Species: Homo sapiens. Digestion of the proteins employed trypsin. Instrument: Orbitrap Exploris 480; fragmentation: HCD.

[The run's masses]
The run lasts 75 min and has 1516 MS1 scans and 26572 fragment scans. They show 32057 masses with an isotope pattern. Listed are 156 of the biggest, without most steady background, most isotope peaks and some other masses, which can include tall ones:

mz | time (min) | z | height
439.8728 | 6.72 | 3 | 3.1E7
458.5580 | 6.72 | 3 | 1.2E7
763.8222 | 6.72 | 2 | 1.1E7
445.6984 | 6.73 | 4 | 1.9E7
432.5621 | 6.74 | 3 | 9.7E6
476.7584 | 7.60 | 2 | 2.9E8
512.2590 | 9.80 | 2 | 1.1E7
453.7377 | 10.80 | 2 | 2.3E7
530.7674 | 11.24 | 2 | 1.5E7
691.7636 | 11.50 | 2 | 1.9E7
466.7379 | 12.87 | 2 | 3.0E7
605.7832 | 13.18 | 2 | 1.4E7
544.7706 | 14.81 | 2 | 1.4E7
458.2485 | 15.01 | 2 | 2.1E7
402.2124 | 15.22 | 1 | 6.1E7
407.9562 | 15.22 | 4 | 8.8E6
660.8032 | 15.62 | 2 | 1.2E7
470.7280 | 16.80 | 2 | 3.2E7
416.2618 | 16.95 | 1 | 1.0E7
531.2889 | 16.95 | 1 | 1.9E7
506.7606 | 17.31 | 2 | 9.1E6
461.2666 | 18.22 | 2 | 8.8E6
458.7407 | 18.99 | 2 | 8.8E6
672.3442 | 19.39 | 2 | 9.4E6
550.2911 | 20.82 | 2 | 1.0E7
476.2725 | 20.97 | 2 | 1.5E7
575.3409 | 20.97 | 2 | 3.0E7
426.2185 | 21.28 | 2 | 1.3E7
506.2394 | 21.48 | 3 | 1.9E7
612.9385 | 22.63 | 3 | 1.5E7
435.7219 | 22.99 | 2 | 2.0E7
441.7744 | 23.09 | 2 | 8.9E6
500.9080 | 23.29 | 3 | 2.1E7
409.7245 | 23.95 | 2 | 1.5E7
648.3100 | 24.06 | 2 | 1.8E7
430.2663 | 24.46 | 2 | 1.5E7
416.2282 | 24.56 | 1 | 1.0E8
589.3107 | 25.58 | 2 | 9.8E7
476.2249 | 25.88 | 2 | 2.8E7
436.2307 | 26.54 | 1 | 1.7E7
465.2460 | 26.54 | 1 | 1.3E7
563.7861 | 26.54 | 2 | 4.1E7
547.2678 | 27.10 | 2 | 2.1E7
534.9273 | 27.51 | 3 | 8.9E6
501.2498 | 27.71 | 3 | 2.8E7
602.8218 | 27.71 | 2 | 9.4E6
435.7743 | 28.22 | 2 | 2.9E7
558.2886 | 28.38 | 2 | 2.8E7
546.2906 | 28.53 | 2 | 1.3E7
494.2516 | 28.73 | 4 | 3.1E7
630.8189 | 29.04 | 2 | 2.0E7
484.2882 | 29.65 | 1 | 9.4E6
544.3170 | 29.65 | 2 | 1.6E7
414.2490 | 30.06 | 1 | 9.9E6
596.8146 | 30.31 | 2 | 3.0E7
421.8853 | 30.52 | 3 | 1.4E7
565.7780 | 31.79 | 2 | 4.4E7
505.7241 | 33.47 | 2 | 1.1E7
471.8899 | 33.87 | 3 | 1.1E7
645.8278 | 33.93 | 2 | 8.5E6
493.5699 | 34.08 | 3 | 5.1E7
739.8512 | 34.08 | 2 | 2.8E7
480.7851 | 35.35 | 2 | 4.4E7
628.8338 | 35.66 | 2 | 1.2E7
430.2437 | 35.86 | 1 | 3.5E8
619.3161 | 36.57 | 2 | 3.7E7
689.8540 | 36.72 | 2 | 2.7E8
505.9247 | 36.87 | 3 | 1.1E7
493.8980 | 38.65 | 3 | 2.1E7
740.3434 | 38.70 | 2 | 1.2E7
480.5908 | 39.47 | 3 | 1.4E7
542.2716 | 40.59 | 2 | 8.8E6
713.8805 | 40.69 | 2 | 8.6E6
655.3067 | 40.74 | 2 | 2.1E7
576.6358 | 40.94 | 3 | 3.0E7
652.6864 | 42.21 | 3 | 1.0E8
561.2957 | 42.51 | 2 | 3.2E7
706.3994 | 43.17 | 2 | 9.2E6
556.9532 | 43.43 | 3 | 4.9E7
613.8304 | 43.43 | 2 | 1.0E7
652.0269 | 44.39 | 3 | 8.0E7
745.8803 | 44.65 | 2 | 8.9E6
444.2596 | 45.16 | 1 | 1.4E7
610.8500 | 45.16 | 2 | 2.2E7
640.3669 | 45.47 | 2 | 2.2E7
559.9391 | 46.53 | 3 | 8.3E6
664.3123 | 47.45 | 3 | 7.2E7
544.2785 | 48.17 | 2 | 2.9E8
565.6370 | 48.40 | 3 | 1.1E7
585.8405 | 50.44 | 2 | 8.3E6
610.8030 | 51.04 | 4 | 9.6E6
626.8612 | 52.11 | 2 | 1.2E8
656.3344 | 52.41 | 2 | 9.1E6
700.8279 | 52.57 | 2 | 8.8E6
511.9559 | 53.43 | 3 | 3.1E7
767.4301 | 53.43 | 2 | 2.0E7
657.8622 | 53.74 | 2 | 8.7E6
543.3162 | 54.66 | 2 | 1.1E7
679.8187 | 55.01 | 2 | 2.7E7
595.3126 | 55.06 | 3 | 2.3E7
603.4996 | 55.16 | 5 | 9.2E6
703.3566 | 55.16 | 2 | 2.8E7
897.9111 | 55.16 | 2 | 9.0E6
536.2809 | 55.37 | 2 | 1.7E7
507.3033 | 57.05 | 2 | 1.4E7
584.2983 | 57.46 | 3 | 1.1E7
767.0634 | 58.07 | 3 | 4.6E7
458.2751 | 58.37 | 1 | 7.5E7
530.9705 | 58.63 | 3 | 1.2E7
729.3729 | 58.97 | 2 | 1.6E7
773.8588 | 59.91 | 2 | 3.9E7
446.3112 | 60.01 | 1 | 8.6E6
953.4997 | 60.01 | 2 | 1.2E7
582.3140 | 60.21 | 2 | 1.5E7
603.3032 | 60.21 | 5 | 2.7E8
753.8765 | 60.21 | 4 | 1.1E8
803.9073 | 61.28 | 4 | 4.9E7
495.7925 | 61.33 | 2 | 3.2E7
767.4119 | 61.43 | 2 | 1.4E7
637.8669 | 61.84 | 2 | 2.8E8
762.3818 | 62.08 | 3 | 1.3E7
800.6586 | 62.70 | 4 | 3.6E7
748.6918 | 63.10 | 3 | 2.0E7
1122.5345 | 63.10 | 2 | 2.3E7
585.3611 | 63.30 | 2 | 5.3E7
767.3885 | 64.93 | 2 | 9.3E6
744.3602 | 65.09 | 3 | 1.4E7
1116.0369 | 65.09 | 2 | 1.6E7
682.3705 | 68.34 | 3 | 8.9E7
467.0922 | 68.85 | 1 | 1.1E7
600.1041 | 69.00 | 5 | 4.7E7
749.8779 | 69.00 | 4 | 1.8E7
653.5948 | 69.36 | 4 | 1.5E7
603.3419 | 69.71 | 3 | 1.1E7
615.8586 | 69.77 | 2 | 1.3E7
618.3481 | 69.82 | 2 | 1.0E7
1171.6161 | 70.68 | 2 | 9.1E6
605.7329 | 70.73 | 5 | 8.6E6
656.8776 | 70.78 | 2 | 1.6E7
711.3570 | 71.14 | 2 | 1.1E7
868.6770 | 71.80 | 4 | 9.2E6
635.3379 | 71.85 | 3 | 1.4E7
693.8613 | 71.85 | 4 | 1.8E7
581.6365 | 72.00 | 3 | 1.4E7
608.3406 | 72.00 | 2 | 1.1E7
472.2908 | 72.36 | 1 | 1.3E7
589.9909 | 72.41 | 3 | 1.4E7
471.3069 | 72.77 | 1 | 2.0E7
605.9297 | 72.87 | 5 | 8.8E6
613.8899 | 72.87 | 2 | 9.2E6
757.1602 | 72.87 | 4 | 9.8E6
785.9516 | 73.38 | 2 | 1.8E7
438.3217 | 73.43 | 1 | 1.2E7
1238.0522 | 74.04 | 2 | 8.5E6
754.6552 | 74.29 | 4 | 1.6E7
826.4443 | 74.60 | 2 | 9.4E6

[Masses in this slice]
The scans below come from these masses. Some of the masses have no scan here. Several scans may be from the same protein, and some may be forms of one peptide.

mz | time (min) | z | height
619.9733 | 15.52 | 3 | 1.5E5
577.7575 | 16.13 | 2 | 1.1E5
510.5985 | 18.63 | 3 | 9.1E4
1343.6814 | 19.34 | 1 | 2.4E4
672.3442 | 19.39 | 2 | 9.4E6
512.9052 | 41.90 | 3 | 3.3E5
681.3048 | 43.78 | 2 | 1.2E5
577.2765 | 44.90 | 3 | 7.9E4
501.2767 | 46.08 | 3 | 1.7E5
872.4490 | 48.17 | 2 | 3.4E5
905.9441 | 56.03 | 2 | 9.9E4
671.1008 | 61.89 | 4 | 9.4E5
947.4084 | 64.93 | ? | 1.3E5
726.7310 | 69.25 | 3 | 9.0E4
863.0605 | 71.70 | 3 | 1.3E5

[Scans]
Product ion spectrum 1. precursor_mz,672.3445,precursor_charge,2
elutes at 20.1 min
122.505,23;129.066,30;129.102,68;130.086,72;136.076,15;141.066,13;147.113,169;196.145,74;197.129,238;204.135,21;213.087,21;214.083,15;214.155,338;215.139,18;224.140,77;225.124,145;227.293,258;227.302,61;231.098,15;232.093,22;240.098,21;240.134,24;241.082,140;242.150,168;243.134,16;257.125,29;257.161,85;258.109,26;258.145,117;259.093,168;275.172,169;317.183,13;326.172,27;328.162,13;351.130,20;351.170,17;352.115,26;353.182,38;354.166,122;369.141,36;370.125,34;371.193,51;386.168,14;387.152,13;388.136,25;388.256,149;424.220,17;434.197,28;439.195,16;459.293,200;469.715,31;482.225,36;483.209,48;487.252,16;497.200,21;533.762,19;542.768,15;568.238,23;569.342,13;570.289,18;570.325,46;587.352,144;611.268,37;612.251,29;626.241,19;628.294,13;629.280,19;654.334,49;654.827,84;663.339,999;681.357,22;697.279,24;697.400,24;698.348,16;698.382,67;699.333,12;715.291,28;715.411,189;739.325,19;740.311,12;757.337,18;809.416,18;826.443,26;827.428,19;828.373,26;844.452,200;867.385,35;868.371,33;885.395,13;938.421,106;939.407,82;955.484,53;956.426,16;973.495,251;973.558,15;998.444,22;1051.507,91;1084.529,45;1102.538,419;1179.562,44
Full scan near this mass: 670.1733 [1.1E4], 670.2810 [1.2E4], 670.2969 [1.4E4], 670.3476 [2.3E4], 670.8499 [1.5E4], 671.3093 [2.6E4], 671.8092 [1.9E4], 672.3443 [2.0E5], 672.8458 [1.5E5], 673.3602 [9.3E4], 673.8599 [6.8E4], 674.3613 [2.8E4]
Shortlist:
#1 QLEEEQQALQK (firm, 99%)
Interpreted peaks: y1-H2O = 129.10 | y1-NH3 = 130.09 | y1 = 147.11 | a2 = 214.16 | internal-LE-CO = 215.14 | b2-H2O = 224.14 | b2-NH3 = 225.12 | internal-EE-CO = 231.10 | internal-EQ-H2O = 240.10 | internal-EE-H2O = 241.08 | b2 = 242.15 | internal-LE = 243.13 | internal-QQ = 257.13 | y2-H2O = 257.16 | internal-EQ = 258.11 | y2-NH3 = 258.15 | internal-EE = 259.09 | y2 = 275.17 | internal-QQA = 328.16 | b3-H2O = 353.18 | b3-NH3 = 354.17 | internal-EEQ-H2O = 369.14 | internal-EEE-H2O = 370.13 | b3 = 371.19 | internal-EQQ = 386.17 | internal-EEQ = 387.15 | internal-EEE = 388.14 | y3 = 388.26 | y4 = 459.29 | b4-H2O = 482.23 | b4-NH3 = 483.21 | y8++ = 487.25 | y9-H2O++ = 542.77 | y5-NH3 = 570.33 | y5 = 587.35 | b5-H2O = 611.27 | b5-NH3 = 612.25 | b5 = 629.28 | prec-H2O++ = 663.34 | y6-NH3 = 698.38 | y6 = 715.41 | b6-H2O = 739.33 | b6-NH3 = 740.31 | b6 = 757.34 | y7-H2O = 826.44 | y7-NH3 = 827.43 | y7 = 844.45 | b7-H2O = 867.39 | b7-NH3 = 868.37 | b7 = 885.40 | b8-H2O = 938.42 | b8-NH3 = 939.41 | y8-H2O = 955.48 | b8 = 956.43 | y8 = 973.50 | b9-H2O = 1051.51 | y9-H2O = 1084.53 | y9 = 1102.54 | b10-H2O = 1179.56

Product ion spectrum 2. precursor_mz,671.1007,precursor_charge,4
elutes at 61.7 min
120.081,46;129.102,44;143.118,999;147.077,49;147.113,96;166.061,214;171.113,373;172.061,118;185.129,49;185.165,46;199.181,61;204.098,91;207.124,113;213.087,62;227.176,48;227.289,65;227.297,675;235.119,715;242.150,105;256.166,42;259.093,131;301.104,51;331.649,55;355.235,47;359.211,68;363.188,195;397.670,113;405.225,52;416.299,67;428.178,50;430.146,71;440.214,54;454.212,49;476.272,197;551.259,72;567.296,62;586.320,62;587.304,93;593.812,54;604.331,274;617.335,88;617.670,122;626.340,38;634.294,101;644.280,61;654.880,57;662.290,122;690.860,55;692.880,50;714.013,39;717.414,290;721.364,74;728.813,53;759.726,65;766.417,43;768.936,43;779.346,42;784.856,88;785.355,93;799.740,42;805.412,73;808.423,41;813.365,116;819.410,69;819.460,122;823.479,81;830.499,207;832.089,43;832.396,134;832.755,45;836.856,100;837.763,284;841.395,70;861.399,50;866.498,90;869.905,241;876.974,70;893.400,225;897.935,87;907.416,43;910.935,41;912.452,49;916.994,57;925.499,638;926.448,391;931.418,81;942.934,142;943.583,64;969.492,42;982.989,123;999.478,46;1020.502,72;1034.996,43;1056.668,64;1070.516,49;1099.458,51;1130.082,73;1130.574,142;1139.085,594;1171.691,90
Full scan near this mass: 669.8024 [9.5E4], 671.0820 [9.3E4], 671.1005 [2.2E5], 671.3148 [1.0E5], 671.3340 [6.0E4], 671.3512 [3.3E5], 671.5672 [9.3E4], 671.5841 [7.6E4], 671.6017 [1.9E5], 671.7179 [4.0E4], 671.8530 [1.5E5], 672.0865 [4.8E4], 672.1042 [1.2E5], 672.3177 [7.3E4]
Shortlist:
#1 AVPHPDSQPDTIDHDLLLLQLSEK (firm, 99%)
Interpreted peaks: y1-H2O = 129.10 | a2 = 143.12 | y1 = 147.11 | b2 = 171.11 | internal-LL-CO = 199.18 | internal-PH-CO = 207.12 | internal-PD = 213.09 | internal-LL = 227.18 | internal-PH = 235.12 | internal-LQ = 242.15 | internal-LLQ = 355.24 | y6++ = 359.21 | y3 = 363.19 | b4 = 405.23 | internal-PDSQ = 428.18 | y4 = 476.27 | y5-H2O = 586.32 | y5-NH3 = 587.30 | y5 = 604.33 | y16+++ = 617.34 | y16+++ isotope = 617.67 | y11++ = 654.88 | internal-PHPDSQ = 662.29 | y6 = 717.41 | y20+++ = 759.73 | y13++ = 768.94 | y21+++ = 805.41 | b15++ = 813.37 | y14++ = 819.46 | y7 = 830.50 | b8 = 832.40 | y22+++ = 837.76 | b16-NH3++ = 861.40 | b16++ = 869.91 | y15++ = 876.97 | y16-NH3++ = 916.99 | y16++ = 925.50 | b17++ = 926.45 | y8 = 943.58 | b18++ = 982.99 | y9 = 1056.67 | y20-H2O++ = 1130.08 | y20-NH3++ = 1130.57 | y20++ = 1139.09 | y10 = 1171.69

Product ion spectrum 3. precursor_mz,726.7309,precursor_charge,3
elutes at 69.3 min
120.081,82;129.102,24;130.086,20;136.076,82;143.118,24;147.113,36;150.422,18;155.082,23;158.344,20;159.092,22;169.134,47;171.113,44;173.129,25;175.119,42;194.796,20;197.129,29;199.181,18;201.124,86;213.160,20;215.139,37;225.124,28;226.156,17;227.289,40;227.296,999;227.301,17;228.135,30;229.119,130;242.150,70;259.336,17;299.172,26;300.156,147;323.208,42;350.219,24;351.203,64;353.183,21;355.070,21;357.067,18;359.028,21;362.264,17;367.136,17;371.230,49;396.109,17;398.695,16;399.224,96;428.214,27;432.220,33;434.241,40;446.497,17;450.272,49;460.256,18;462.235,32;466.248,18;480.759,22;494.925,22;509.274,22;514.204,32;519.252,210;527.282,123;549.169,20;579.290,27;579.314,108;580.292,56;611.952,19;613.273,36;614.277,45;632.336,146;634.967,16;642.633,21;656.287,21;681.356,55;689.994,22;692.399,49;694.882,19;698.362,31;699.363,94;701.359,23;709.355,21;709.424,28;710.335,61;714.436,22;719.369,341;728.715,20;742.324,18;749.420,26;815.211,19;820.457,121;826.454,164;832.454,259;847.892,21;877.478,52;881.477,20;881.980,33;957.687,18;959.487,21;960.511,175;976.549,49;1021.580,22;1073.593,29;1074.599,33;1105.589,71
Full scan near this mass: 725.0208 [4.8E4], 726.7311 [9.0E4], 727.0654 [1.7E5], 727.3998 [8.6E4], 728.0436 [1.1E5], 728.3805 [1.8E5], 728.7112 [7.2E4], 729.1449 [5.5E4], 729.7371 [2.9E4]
Shortlist:
#1 VEAVQPGPVVELQLSLSQER (firm, 99%)
Interpreted peaks: internal-AV-CO = 143.12 | internal-PG = 155.08 | internal-PV-CO = 169.13 | internal-AV = 171.11 | y1 = 175.12 | internal-PV = 197.13 | a2 = 201.12 | internal-VQ = 228.14 | b2 = 229.12 | internal-LQ = 242.15 | internal-AVQ = 299.17 | b3 = 300.16 | internal-PGPV = 351.20 | a4 = 371.23 | b4 = 399.22 | internal-EAVQ = 428.21 | y3 = 432.22 | internal-PGPVV = 450.27 | y8++ = 480.76 | b5-H2O = 509.27 | y4 = 519.25 | b5 = 527.28 | internal-PGPVVE = 579.31 | y5 = 632.34 | b7 = 681.36 | y6-H2O = 701.36 | y6 = 719.37 | y13++ = 749.42 | y15++ = 826.45 | y7 = 832.45 | b9 = 877.48 | y16-H2O++ = 881.48 | y16-H2O++ isotope = 881.98 | y8 = 960.51 | b10 = 976.55 | y9 = 1073.59 | y9 isotope = 1074.60 | b11 = 1105.59

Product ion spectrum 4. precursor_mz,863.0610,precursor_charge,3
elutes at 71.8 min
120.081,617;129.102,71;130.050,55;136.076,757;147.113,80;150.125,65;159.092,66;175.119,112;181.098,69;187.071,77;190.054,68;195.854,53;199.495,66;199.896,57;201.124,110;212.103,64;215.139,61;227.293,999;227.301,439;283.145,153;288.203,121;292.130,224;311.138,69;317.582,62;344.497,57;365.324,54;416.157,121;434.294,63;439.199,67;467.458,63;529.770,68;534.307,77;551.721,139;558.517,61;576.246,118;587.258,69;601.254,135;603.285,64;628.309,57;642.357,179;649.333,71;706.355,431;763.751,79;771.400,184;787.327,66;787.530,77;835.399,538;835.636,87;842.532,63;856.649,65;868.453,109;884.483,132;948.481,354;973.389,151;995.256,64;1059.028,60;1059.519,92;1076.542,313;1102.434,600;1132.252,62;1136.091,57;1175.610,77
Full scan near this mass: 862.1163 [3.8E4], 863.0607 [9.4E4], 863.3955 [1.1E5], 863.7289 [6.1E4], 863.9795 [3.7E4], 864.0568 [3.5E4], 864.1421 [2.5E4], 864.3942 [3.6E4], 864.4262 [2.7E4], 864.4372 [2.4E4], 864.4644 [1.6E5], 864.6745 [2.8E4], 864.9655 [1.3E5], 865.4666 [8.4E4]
Shortlist:
#1 DYHIEEGEEVFYQLEGDM[+15.9949]VLR (firm, 99%)
Interpreted peaks: imm(F) = 120.08 | imm(Y) = 136.08 | y1 = 175.12 | internal-EG = 187.07 | internal-FY-CO = 283.15 | y2 = 288.20 | internal-YQ = 292.13 | internal-FY = 311.14 | b3 = 416.16 | internal-FYQ = 439.20 | y9-H2O++ = 529.77 | y4 = 534.31 | b9++ = 551.72 | b10++ = 601.25 | y6-CH4SO = 642.36 | y5 = 649.33 | y6 = 706.36 | y7-CH4SO = 771.40 | b6 = 787.33 | y7 = 835.40 | y8-CH4SO = 884.48 | y8 = 948.48 | b8 = 973.39 | y9-NH3 = 1059.52 | y9 = 1076.54 | b9 = 1102.43 | y10-CH4SO = 1175.61

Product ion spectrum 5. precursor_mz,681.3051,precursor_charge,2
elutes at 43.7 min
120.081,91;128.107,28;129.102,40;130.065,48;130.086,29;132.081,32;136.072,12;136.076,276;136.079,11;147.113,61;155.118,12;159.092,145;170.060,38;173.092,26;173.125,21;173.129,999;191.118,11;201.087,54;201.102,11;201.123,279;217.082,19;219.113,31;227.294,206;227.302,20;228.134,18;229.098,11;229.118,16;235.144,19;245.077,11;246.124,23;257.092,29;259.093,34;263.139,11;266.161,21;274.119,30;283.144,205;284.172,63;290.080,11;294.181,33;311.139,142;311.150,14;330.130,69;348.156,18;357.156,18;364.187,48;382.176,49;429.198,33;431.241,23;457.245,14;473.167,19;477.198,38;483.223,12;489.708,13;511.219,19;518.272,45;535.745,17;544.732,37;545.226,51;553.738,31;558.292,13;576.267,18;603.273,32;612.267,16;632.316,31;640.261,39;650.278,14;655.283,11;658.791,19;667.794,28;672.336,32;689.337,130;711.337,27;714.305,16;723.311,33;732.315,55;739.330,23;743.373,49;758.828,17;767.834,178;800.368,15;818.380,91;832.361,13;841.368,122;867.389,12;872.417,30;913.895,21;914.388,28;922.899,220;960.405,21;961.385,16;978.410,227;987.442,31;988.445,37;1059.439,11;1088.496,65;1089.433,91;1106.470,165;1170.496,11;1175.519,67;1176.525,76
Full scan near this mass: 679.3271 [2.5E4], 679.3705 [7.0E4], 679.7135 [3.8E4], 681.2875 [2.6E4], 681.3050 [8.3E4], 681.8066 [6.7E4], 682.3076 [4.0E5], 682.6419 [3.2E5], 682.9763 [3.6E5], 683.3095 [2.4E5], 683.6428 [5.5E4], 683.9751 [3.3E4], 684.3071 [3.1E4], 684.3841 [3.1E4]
Shortlist:
#1 WSTDEANTYFK (firm, 99%)
Interpreted peaks: imm(F) = 120.08 | y1-H2O = 129.10 | y1-NH3 = 130.09 | imm(Y) = 136.08 | y1 = 147.11 | imm(W) = 159.09 | a2 = 246.12 | b2 = 274.12 | y2 = 294.18 | b3-H2O = 357.16 | y3 = 457.25 | y9-H2O++ = 535.75 | y4 = 558.29 | y5 = 672.34 | y6 = 743.37 | y7 = 872.42 | y8 = 987.44 | y8 isotope = 988.45 | y9 = 1088.50 | y10 = 1175.52 | y10 isotope = 1176.53

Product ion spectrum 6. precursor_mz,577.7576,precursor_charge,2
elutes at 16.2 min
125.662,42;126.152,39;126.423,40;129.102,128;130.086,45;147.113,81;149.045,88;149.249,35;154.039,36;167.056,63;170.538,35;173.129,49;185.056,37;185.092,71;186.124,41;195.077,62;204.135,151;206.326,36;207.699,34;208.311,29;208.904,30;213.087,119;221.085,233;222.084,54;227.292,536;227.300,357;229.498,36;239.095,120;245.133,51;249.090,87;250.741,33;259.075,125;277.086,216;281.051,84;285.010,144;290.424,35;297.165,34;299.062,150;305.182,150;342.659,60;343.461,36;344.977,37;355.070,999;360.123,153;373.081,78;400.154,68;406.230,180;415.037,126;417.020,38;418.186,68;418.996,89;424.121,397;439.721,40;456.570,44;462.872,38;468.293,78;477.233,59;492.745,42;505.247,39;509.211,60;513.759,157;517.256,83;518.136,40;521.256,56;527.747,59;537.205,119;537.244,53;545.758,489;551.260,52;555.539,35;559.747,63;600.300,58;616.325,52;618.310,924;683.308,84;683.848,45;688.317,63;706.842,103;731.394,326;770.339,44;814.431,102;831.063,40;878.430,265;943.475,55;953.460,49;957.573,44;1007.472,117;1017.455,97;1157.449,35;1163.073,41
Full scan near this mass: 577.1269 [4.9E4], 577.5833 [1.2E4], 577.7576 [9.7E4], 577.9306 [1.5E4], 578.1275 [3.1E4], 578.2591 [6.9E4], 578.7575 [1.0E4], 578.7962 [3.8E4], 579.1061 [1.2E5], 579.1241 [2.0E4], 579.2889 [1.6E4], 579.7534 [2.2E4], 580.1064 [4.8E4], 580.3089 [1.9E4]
Shortlist:
#1 M[+15.9949]EM[+15.9949]LPDTTGK (firm, 99%)
Interpreted peaks: y1-H2O = 129.10 | y1-NH3 = 130.09 | y1 = 147.11 | y2-H2O = 186.12 | y2 = 204.14 | b2-CH4SO = 213.09 | a2 = 249.09 | b2-H2O = 259.08 | b2 = 277.09 | y3 = 305.18 | b3-CH4SO = 360.12 | y4 = 406.23 | b3 = 424.12 | y8++ = 439.72 | a4 = 509.21 | y5 = 521.26 | b4 = 537.21 | prec-CH4SO++ = 545.76 | y6-H2O = 600.30 | y6 = 618.31 | y7 = 731.39 | y8-CH4SO = 814.43 | y8 = 878.43 | y9-CH4SO = 943.48 | y9 = 1007.47

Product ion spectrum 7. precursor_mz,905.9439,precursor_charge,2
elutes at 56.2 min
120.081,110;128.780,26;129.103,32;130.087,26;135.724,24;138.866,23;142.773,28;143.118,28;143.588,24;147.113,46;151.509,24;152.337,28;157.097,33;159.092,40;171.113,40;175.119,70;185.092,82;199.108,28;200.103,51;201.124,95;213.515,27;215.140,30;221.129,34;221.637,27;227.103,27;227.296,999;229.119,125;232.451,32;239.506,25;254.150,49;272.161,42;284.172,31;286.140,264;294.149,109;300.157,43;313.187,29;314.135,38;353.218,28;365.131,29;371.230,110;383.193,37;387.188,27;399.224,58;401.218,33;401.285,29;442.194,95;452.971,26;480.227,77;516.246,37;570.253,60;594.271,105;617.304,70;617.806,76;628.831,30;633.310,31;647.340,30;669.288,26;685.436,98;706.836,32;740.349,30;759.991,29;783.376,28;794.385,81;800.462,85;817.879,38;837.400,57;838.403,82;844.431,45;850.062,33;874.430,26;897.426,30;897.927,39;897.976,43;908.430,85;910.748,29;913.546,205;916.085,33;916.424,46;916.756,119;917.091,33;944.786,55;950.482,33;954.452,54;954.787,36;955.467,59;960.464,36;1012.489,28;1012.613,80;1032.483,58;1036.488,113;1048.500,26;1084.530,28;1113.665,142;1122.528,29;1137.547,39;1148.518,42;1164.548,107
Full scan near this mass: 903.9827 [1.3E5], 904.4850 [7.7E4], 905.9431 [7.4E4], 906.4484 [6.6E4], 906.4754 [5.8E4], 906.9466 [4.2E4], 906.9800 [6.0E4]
Shortlist:
#1 VEGLTFQQNSLNWM[+15.9949]K (firm, 99%)
Interpreted peaks: imm(F) = 120.08 | y1-H2O = 129.10 | y1-NH3 = 130.09 | y1 = 147.11 | imm(W) = 159.09 | a2 = 201.12 | b2 = 229.12 | internal-GLT-H2O = 254.15 | internal-GLT = 272.16 | b3 = 286.14 | y2 = 294.15 | internal-EGL = 300.16 | a4 = 371.23 | b4 = 399.22 | y3 = 480.23 | y4 = 594.27 | b6 = 647.34 | y11++ = 706.84 | y13-NH3++ = 783.38 | y6 = 794.39 | y7-CH4SO = 844.43 | prec-NH3++ = 897.43 | prec-NH3++ isotope = 897.93 | y7 = 908.43 | y8 = 1036.49 | y9 = 1164.55
Another precursor seems to contribute: SPEQQETVLDGNLIIR, charge 2, m/z 906.48; its peaks: y1 = 175.12 | b2 = 185.09 | b3 = 314.14 | y3 = 401.29 | b4 = 442.19 | b5 = 570.25 | y6 = 685.44 | y7 = 800.46 | y8 = 913.55 | b9 = 1012.49 | y9 = 1012.61 | y10 = 1113.67

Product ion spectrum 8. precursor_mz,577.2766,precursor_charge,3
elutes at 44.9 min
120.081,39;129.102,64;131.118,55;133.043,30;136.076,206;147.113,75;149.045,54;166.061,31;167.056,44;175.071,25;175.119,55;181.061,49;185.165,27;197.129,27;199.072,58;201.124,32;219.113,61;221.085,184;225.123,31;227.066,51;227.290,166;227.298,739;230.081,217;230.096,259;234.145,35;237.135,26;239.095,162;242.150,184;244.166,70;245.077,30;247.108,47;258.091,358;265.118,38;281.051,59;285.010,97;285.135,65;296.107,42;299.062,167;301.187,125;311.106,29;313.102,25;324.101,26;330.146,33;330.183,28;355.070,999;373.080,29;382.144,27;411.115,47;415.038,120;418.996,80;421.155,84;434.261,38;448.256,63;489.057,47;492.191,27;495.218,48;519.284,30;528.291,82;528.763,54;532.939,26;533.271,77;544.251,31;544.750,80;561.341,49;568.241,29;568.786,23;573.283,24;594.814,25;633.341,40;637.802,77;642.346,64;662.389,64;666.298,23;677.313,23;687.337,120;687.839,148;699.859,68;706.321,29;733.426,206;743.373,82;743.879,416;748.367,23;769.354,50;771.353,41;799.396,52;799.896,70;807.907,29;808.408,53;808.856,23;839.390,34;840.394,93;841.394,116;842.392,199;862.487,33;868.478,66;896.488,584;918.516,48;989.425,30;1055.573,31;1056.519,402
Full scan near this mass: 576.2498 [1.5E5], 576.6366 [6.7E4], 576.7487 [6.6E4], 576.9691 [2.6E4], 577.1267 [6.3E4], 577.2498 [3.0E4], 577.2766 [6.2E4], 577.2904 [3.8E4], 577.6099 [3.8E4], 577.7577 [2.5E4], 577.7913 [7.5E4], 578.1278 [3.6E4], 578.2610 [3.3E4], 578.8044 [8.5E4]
Shortlist:
#1 EDSDEVHLEELSLSK (good, 90%)
Interpreted peaks: y1-H2O = 129.10 | y1 = 147.11 | b2-H2O = 227.07 | y2 = 234.15 | b2 = 245.08 | y6-NH3++ = 330.18 | y4 = 434.26 | y9-H2O++ = 519.28 | y9++ = 528.29 | y11-H2O++ = 633.34 | y11++ = 642.35 | y12++ = 699.86 | y13++ = 743.37 | y8 = 918.52 | y9 = 1055.57

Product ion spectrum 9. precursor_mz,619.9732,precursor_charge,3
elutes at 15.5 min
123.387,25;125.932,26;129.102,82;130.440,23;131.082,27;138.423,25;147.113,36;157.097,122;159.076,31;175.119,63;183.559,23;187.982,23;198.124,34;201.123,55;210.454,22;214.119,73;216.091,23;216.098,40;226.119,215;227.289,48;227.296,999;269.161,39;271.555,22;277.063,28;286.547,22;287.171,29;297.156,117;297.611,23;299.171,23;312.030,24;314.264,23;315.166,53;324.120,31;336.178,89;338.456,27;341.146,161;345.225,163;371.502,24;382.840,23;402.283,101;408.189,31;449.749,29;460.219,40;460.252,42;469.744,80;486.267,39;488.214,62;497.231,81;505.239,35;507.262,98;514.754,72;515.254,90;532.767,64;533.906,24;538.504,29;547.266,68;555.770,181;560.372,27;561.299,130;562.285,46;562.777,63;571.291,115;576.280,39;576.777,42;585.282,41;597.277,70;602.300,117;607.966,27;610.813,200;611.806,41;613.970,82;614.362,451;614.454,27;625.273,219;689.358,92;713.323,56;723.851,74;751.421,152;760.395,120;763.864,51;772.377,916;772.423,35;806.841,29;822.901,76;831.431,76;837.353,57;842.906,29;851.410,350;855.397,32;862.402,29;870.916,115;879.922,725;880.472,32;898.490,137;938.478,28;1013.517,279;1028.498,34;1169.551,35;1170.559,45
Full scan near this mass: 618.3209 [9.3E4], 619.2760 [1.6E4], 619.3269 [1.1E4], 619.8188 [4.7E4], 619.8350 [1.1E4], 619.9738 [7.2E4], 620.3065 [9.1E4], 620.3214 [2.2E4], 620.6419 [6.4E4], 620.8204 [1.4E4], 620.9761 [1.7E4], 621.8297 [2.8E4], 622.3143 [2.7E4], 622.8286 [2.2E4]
Shortlist:
#1 VGGTPSREQDAAQTDGLR (firm, 99%)
Interpreted peaks: a2 = 129.10 | internal-GT-CO = 131.08 | b2 = 157.10 | internal-GT = 159.08 | y1 = 175.12 | b3 = 214.12 | internal-GGT = 216.10 | a4 = 287.17 | b4-H2O = 297.16 | b4 = 315.17 | y6-H2O++ = 336.18 | y3 = 345.23 | y4 = 460.25 | b10-H2O++ = 505.24 | y5 = 561.30 | b12-H2O++ = 576.28 | b12-H2O++ isotope = 576.78 | b12++ = 585.28 | prec-H2O+++ = 613.97 | y6 = 689.36 | internal-PSREQD = 713.32 | y13++ = 723.85 | y7 = 760.40 | y14-NH3++ = 763.86 | y14++ = 772.38 | y15++ = 822.90 | y8 = 831.43 | y16-NH3++ = 842.91 | y16++ = 851.41 | y17-H2O++ = 870.92 | y17++ = 879.92 | b12 = 1169.55 | b12 isotope = 1170.56

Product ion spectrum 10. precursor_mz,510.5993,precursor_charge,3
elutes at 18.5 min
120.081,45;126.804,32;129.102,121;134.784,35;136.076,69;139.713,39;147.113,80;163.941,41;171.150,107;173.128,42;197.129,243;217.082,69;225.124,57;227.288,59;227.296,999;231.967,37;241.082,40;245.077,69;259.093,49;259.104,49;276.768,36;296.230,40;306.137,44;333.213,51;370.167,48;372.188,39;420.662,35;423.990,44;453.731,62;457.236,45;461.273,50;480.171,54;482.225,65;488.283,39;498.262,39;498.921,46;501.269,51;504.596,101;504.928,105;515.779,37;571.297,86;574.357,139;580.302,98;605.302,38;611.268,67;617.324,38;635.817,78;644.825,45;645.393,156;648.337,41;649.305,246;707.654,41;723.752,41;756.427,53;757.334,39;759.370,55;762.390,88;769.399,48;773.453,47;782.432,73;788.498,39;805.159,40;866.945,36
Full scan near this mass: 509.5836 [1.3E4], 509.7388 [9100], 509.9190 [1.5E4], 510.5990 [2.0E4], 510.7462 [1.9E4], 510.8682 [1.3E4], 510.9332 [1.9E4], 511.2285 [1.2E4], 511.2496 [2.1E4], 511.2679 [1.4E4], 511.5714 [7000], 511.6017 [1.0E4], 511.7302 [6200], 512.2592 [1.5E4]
Relative to scan 1, the neutral mass is about 186.10 Da heavier. The peaks in common include scan 1's b6 and y1. Shifted by that mass, divided by the ion's charge: scan 1's y2 to 461.27 (y3 here), y3 to 574.36 (y4 here), y4 to 645.39 (y5 here), y5 to 773.45 (y6 here), y8++ to 580.30 (y9++ here).
Shortlist:
#1 QLEEEQQALQK[+58.0055]K (fair, 75%)
Interpreted peaks: y1-H2O = 129.10 | y1 = 147.11 | b2-NH3 = 225.12 | y2 = 333.21 | y3 = 461.27 | b4-H2O = 482.23 | prec-H2O+++ = 504.60 | prec-NH3+++ = 504.93 | y8++ = 515.78 | y9-H2O++ = 571.30 | y4 = 574.36 | y9++ = 580.30 | b5-H2O = 611.27 | y10-H2O++ = 635.82 | y10++ = 644.83 | y5 = 645.39 | y6-NH3 = 756.43 | b6 = 757.33 | y6 = 773.45

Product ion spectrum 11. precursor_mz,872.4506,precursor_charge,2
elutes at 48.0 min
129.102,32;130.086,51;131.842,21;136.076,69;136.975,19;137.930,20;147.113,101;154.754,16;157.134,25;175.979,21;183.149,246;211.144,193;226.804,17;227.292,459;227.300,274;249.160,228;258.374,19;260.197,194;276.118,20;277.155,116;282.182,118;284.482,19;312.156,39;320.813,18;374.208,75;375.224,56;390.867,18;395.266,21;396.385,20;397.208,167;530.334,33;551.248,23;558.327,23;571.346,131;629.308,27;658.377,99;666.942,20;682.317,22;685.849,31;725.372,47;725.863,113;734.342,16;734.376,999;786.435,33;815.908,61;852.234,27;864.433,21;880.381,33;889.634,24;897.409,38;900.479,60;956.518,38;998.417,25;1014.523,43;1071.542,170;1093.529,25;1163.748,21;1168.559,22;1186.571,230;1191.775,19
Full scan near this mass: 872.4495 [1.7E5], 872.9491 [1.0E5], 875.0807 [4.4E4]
Shortlist: no reliable match

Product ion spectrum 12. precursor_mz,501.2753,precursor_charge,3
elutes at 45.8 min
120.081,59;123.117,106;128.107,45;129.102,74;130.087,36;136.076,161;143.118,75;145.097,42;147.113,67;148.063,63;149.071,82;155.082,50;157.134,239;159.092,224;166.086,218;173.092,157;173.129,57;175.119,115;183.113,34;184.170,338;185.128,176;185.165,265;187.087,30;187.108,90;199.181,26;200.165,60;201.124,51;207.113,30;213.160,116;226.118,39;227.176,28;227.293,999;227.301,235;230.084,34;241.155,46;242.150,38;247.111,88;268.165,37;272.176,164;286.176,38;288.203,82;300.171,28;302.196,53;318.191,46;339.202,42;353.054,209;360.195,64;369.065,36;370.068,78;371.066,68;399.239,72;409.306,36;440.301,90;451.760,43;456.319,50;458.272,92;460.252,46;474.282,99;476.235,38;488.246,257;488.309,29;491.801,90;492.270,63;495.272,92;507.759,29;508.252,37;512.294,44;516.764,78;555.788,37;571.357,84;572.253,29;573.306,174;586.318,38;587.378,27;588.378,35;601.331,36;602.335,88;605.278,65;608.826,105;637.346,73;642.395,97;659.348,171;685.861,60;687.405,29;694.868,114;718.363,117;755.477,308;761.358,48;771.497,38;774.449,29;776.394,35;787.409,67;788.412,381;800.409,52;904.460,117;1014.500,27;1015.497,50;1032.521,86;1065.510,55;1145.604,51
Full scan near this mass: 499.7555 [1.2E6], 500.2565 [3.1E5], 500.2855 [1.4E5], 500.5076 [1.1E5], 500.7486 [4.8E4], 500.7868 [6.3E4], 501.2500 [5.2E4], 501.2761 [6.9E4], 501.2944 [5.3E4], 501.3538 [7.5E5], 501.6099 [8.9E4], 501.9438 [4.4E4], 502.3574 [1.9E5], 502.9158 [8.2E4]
Shortlist:
#1 LATALQK[+58.0055]LEEAEK (fair, 75%)
Interpreted peaks: y1-H2O = 129.10 | y1-NH3 = 130.09 | y1 = 147.11 | a2 = 157.13 | b2 = 185.13 | b3-H2O = 268.17 | b3 = 286.18 | b4-H2O = 339.20 | y4 = 476.24 | prec-H2O+++ = 495.27 | y8-H2O++ = 507.76 | y8-NH3++ = 508.25 | y8++ = 516.76 | y9++ = 573.31 | y5 = 605.28 | y10++ = 608.83 | y11++ = 659.35 | y12-H2O++ = 685.86 | y12++ = 694.87 | y6 = 718.36 | y7 = 904.46 | y8-NH3 = 1015.50 | y8 = 1032.52 | y9 = 1145.60

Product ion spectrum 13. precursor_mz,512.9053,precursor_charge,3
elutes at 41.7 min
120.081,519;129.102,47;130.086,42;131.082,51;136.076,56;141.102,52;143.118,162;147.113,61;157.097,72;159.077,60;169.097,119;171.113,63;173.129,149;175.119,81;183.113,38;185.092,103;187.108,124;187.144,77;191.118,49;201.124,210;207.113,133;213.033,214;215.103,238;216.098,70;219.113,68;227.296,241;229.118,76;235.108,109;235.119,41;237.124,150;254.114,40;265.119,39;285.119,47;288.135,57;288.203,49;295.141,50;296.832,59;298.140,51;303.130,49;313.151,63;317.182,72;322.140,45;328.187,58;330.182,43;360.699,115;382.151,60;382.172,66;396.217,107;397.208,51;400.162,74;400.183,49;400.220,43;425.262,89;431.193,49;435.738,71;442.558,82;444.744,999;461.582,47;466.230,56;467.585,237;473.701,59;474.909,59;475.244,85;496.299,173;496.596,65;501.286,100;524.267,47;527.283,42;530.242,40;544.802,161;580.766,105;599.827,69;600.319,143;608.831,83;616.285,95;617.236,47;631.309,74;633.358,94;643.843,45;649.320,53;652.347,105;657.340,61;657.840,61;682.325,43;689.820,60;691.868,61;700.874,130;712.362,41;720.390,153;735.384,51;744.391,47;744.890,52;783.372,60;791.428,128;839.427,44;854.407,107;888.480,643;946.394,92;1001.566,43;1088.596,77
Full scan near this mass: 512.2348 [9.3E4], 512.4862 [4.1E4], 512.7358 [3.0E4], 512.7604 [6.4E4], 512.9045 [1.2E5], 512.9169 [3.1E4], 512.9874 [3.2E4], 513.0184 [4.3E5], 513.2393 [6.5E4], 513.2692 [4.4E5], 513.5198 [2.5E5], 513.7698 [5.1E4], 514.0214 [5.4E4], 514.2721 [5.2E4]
Shortlist: no reliable match

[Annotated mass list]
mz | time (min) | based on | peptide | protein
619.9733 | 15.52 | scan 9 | VGGTPSREQDAAQTDGLR | SYNPO2
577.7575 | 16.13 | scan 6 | M[+15.9949]EM[+15.9949]LPDTTGK | SYNPO2
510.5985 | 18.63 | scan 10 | QLEEEQQALQK[+58.0055]K (uncertain) | TPM2, if the peptide is right
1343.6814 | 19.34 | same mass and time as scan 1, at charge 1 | QLEEEQQALQK | TPM2
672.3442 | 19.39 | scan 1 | QLEEEQQALQK | TPM2
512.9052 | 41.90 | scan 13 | not assigned | -
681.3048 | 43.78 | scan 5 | WSTDEANTYFK | ITLN1
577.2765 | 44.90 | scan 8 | EDSDEVHLEELSLSK | LSP1
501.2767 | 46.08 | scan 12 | LATALQK[+58.0055]LEEAEK (uncertain) | TPM2 (or a close relative), if the peptide is right
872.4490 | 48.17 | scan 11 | not assigned | -
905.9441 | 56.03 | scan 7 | VEGLTFQQNSLNWM[+15.9949]K | AGT
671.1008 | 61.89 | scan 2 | AVPHPDSQPDTIDHDLLLLQLSEK | CFD
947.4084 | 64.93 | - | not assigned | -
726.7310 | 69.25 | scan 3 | VEAVQPGPVVELQLSLSQER | SYNPO2
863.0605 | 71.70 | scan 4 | DYHIEEGEEVFYQLEGDM[+15.9949]VLR | HAAO

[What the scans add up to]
- Scans 3, 6 and 9: 3 peptides of Synaptopodin-2 (SYNPO2, Q9UMS6). These scans cover residues 188-207, 481-490 and 514-531 of its 1093 residues.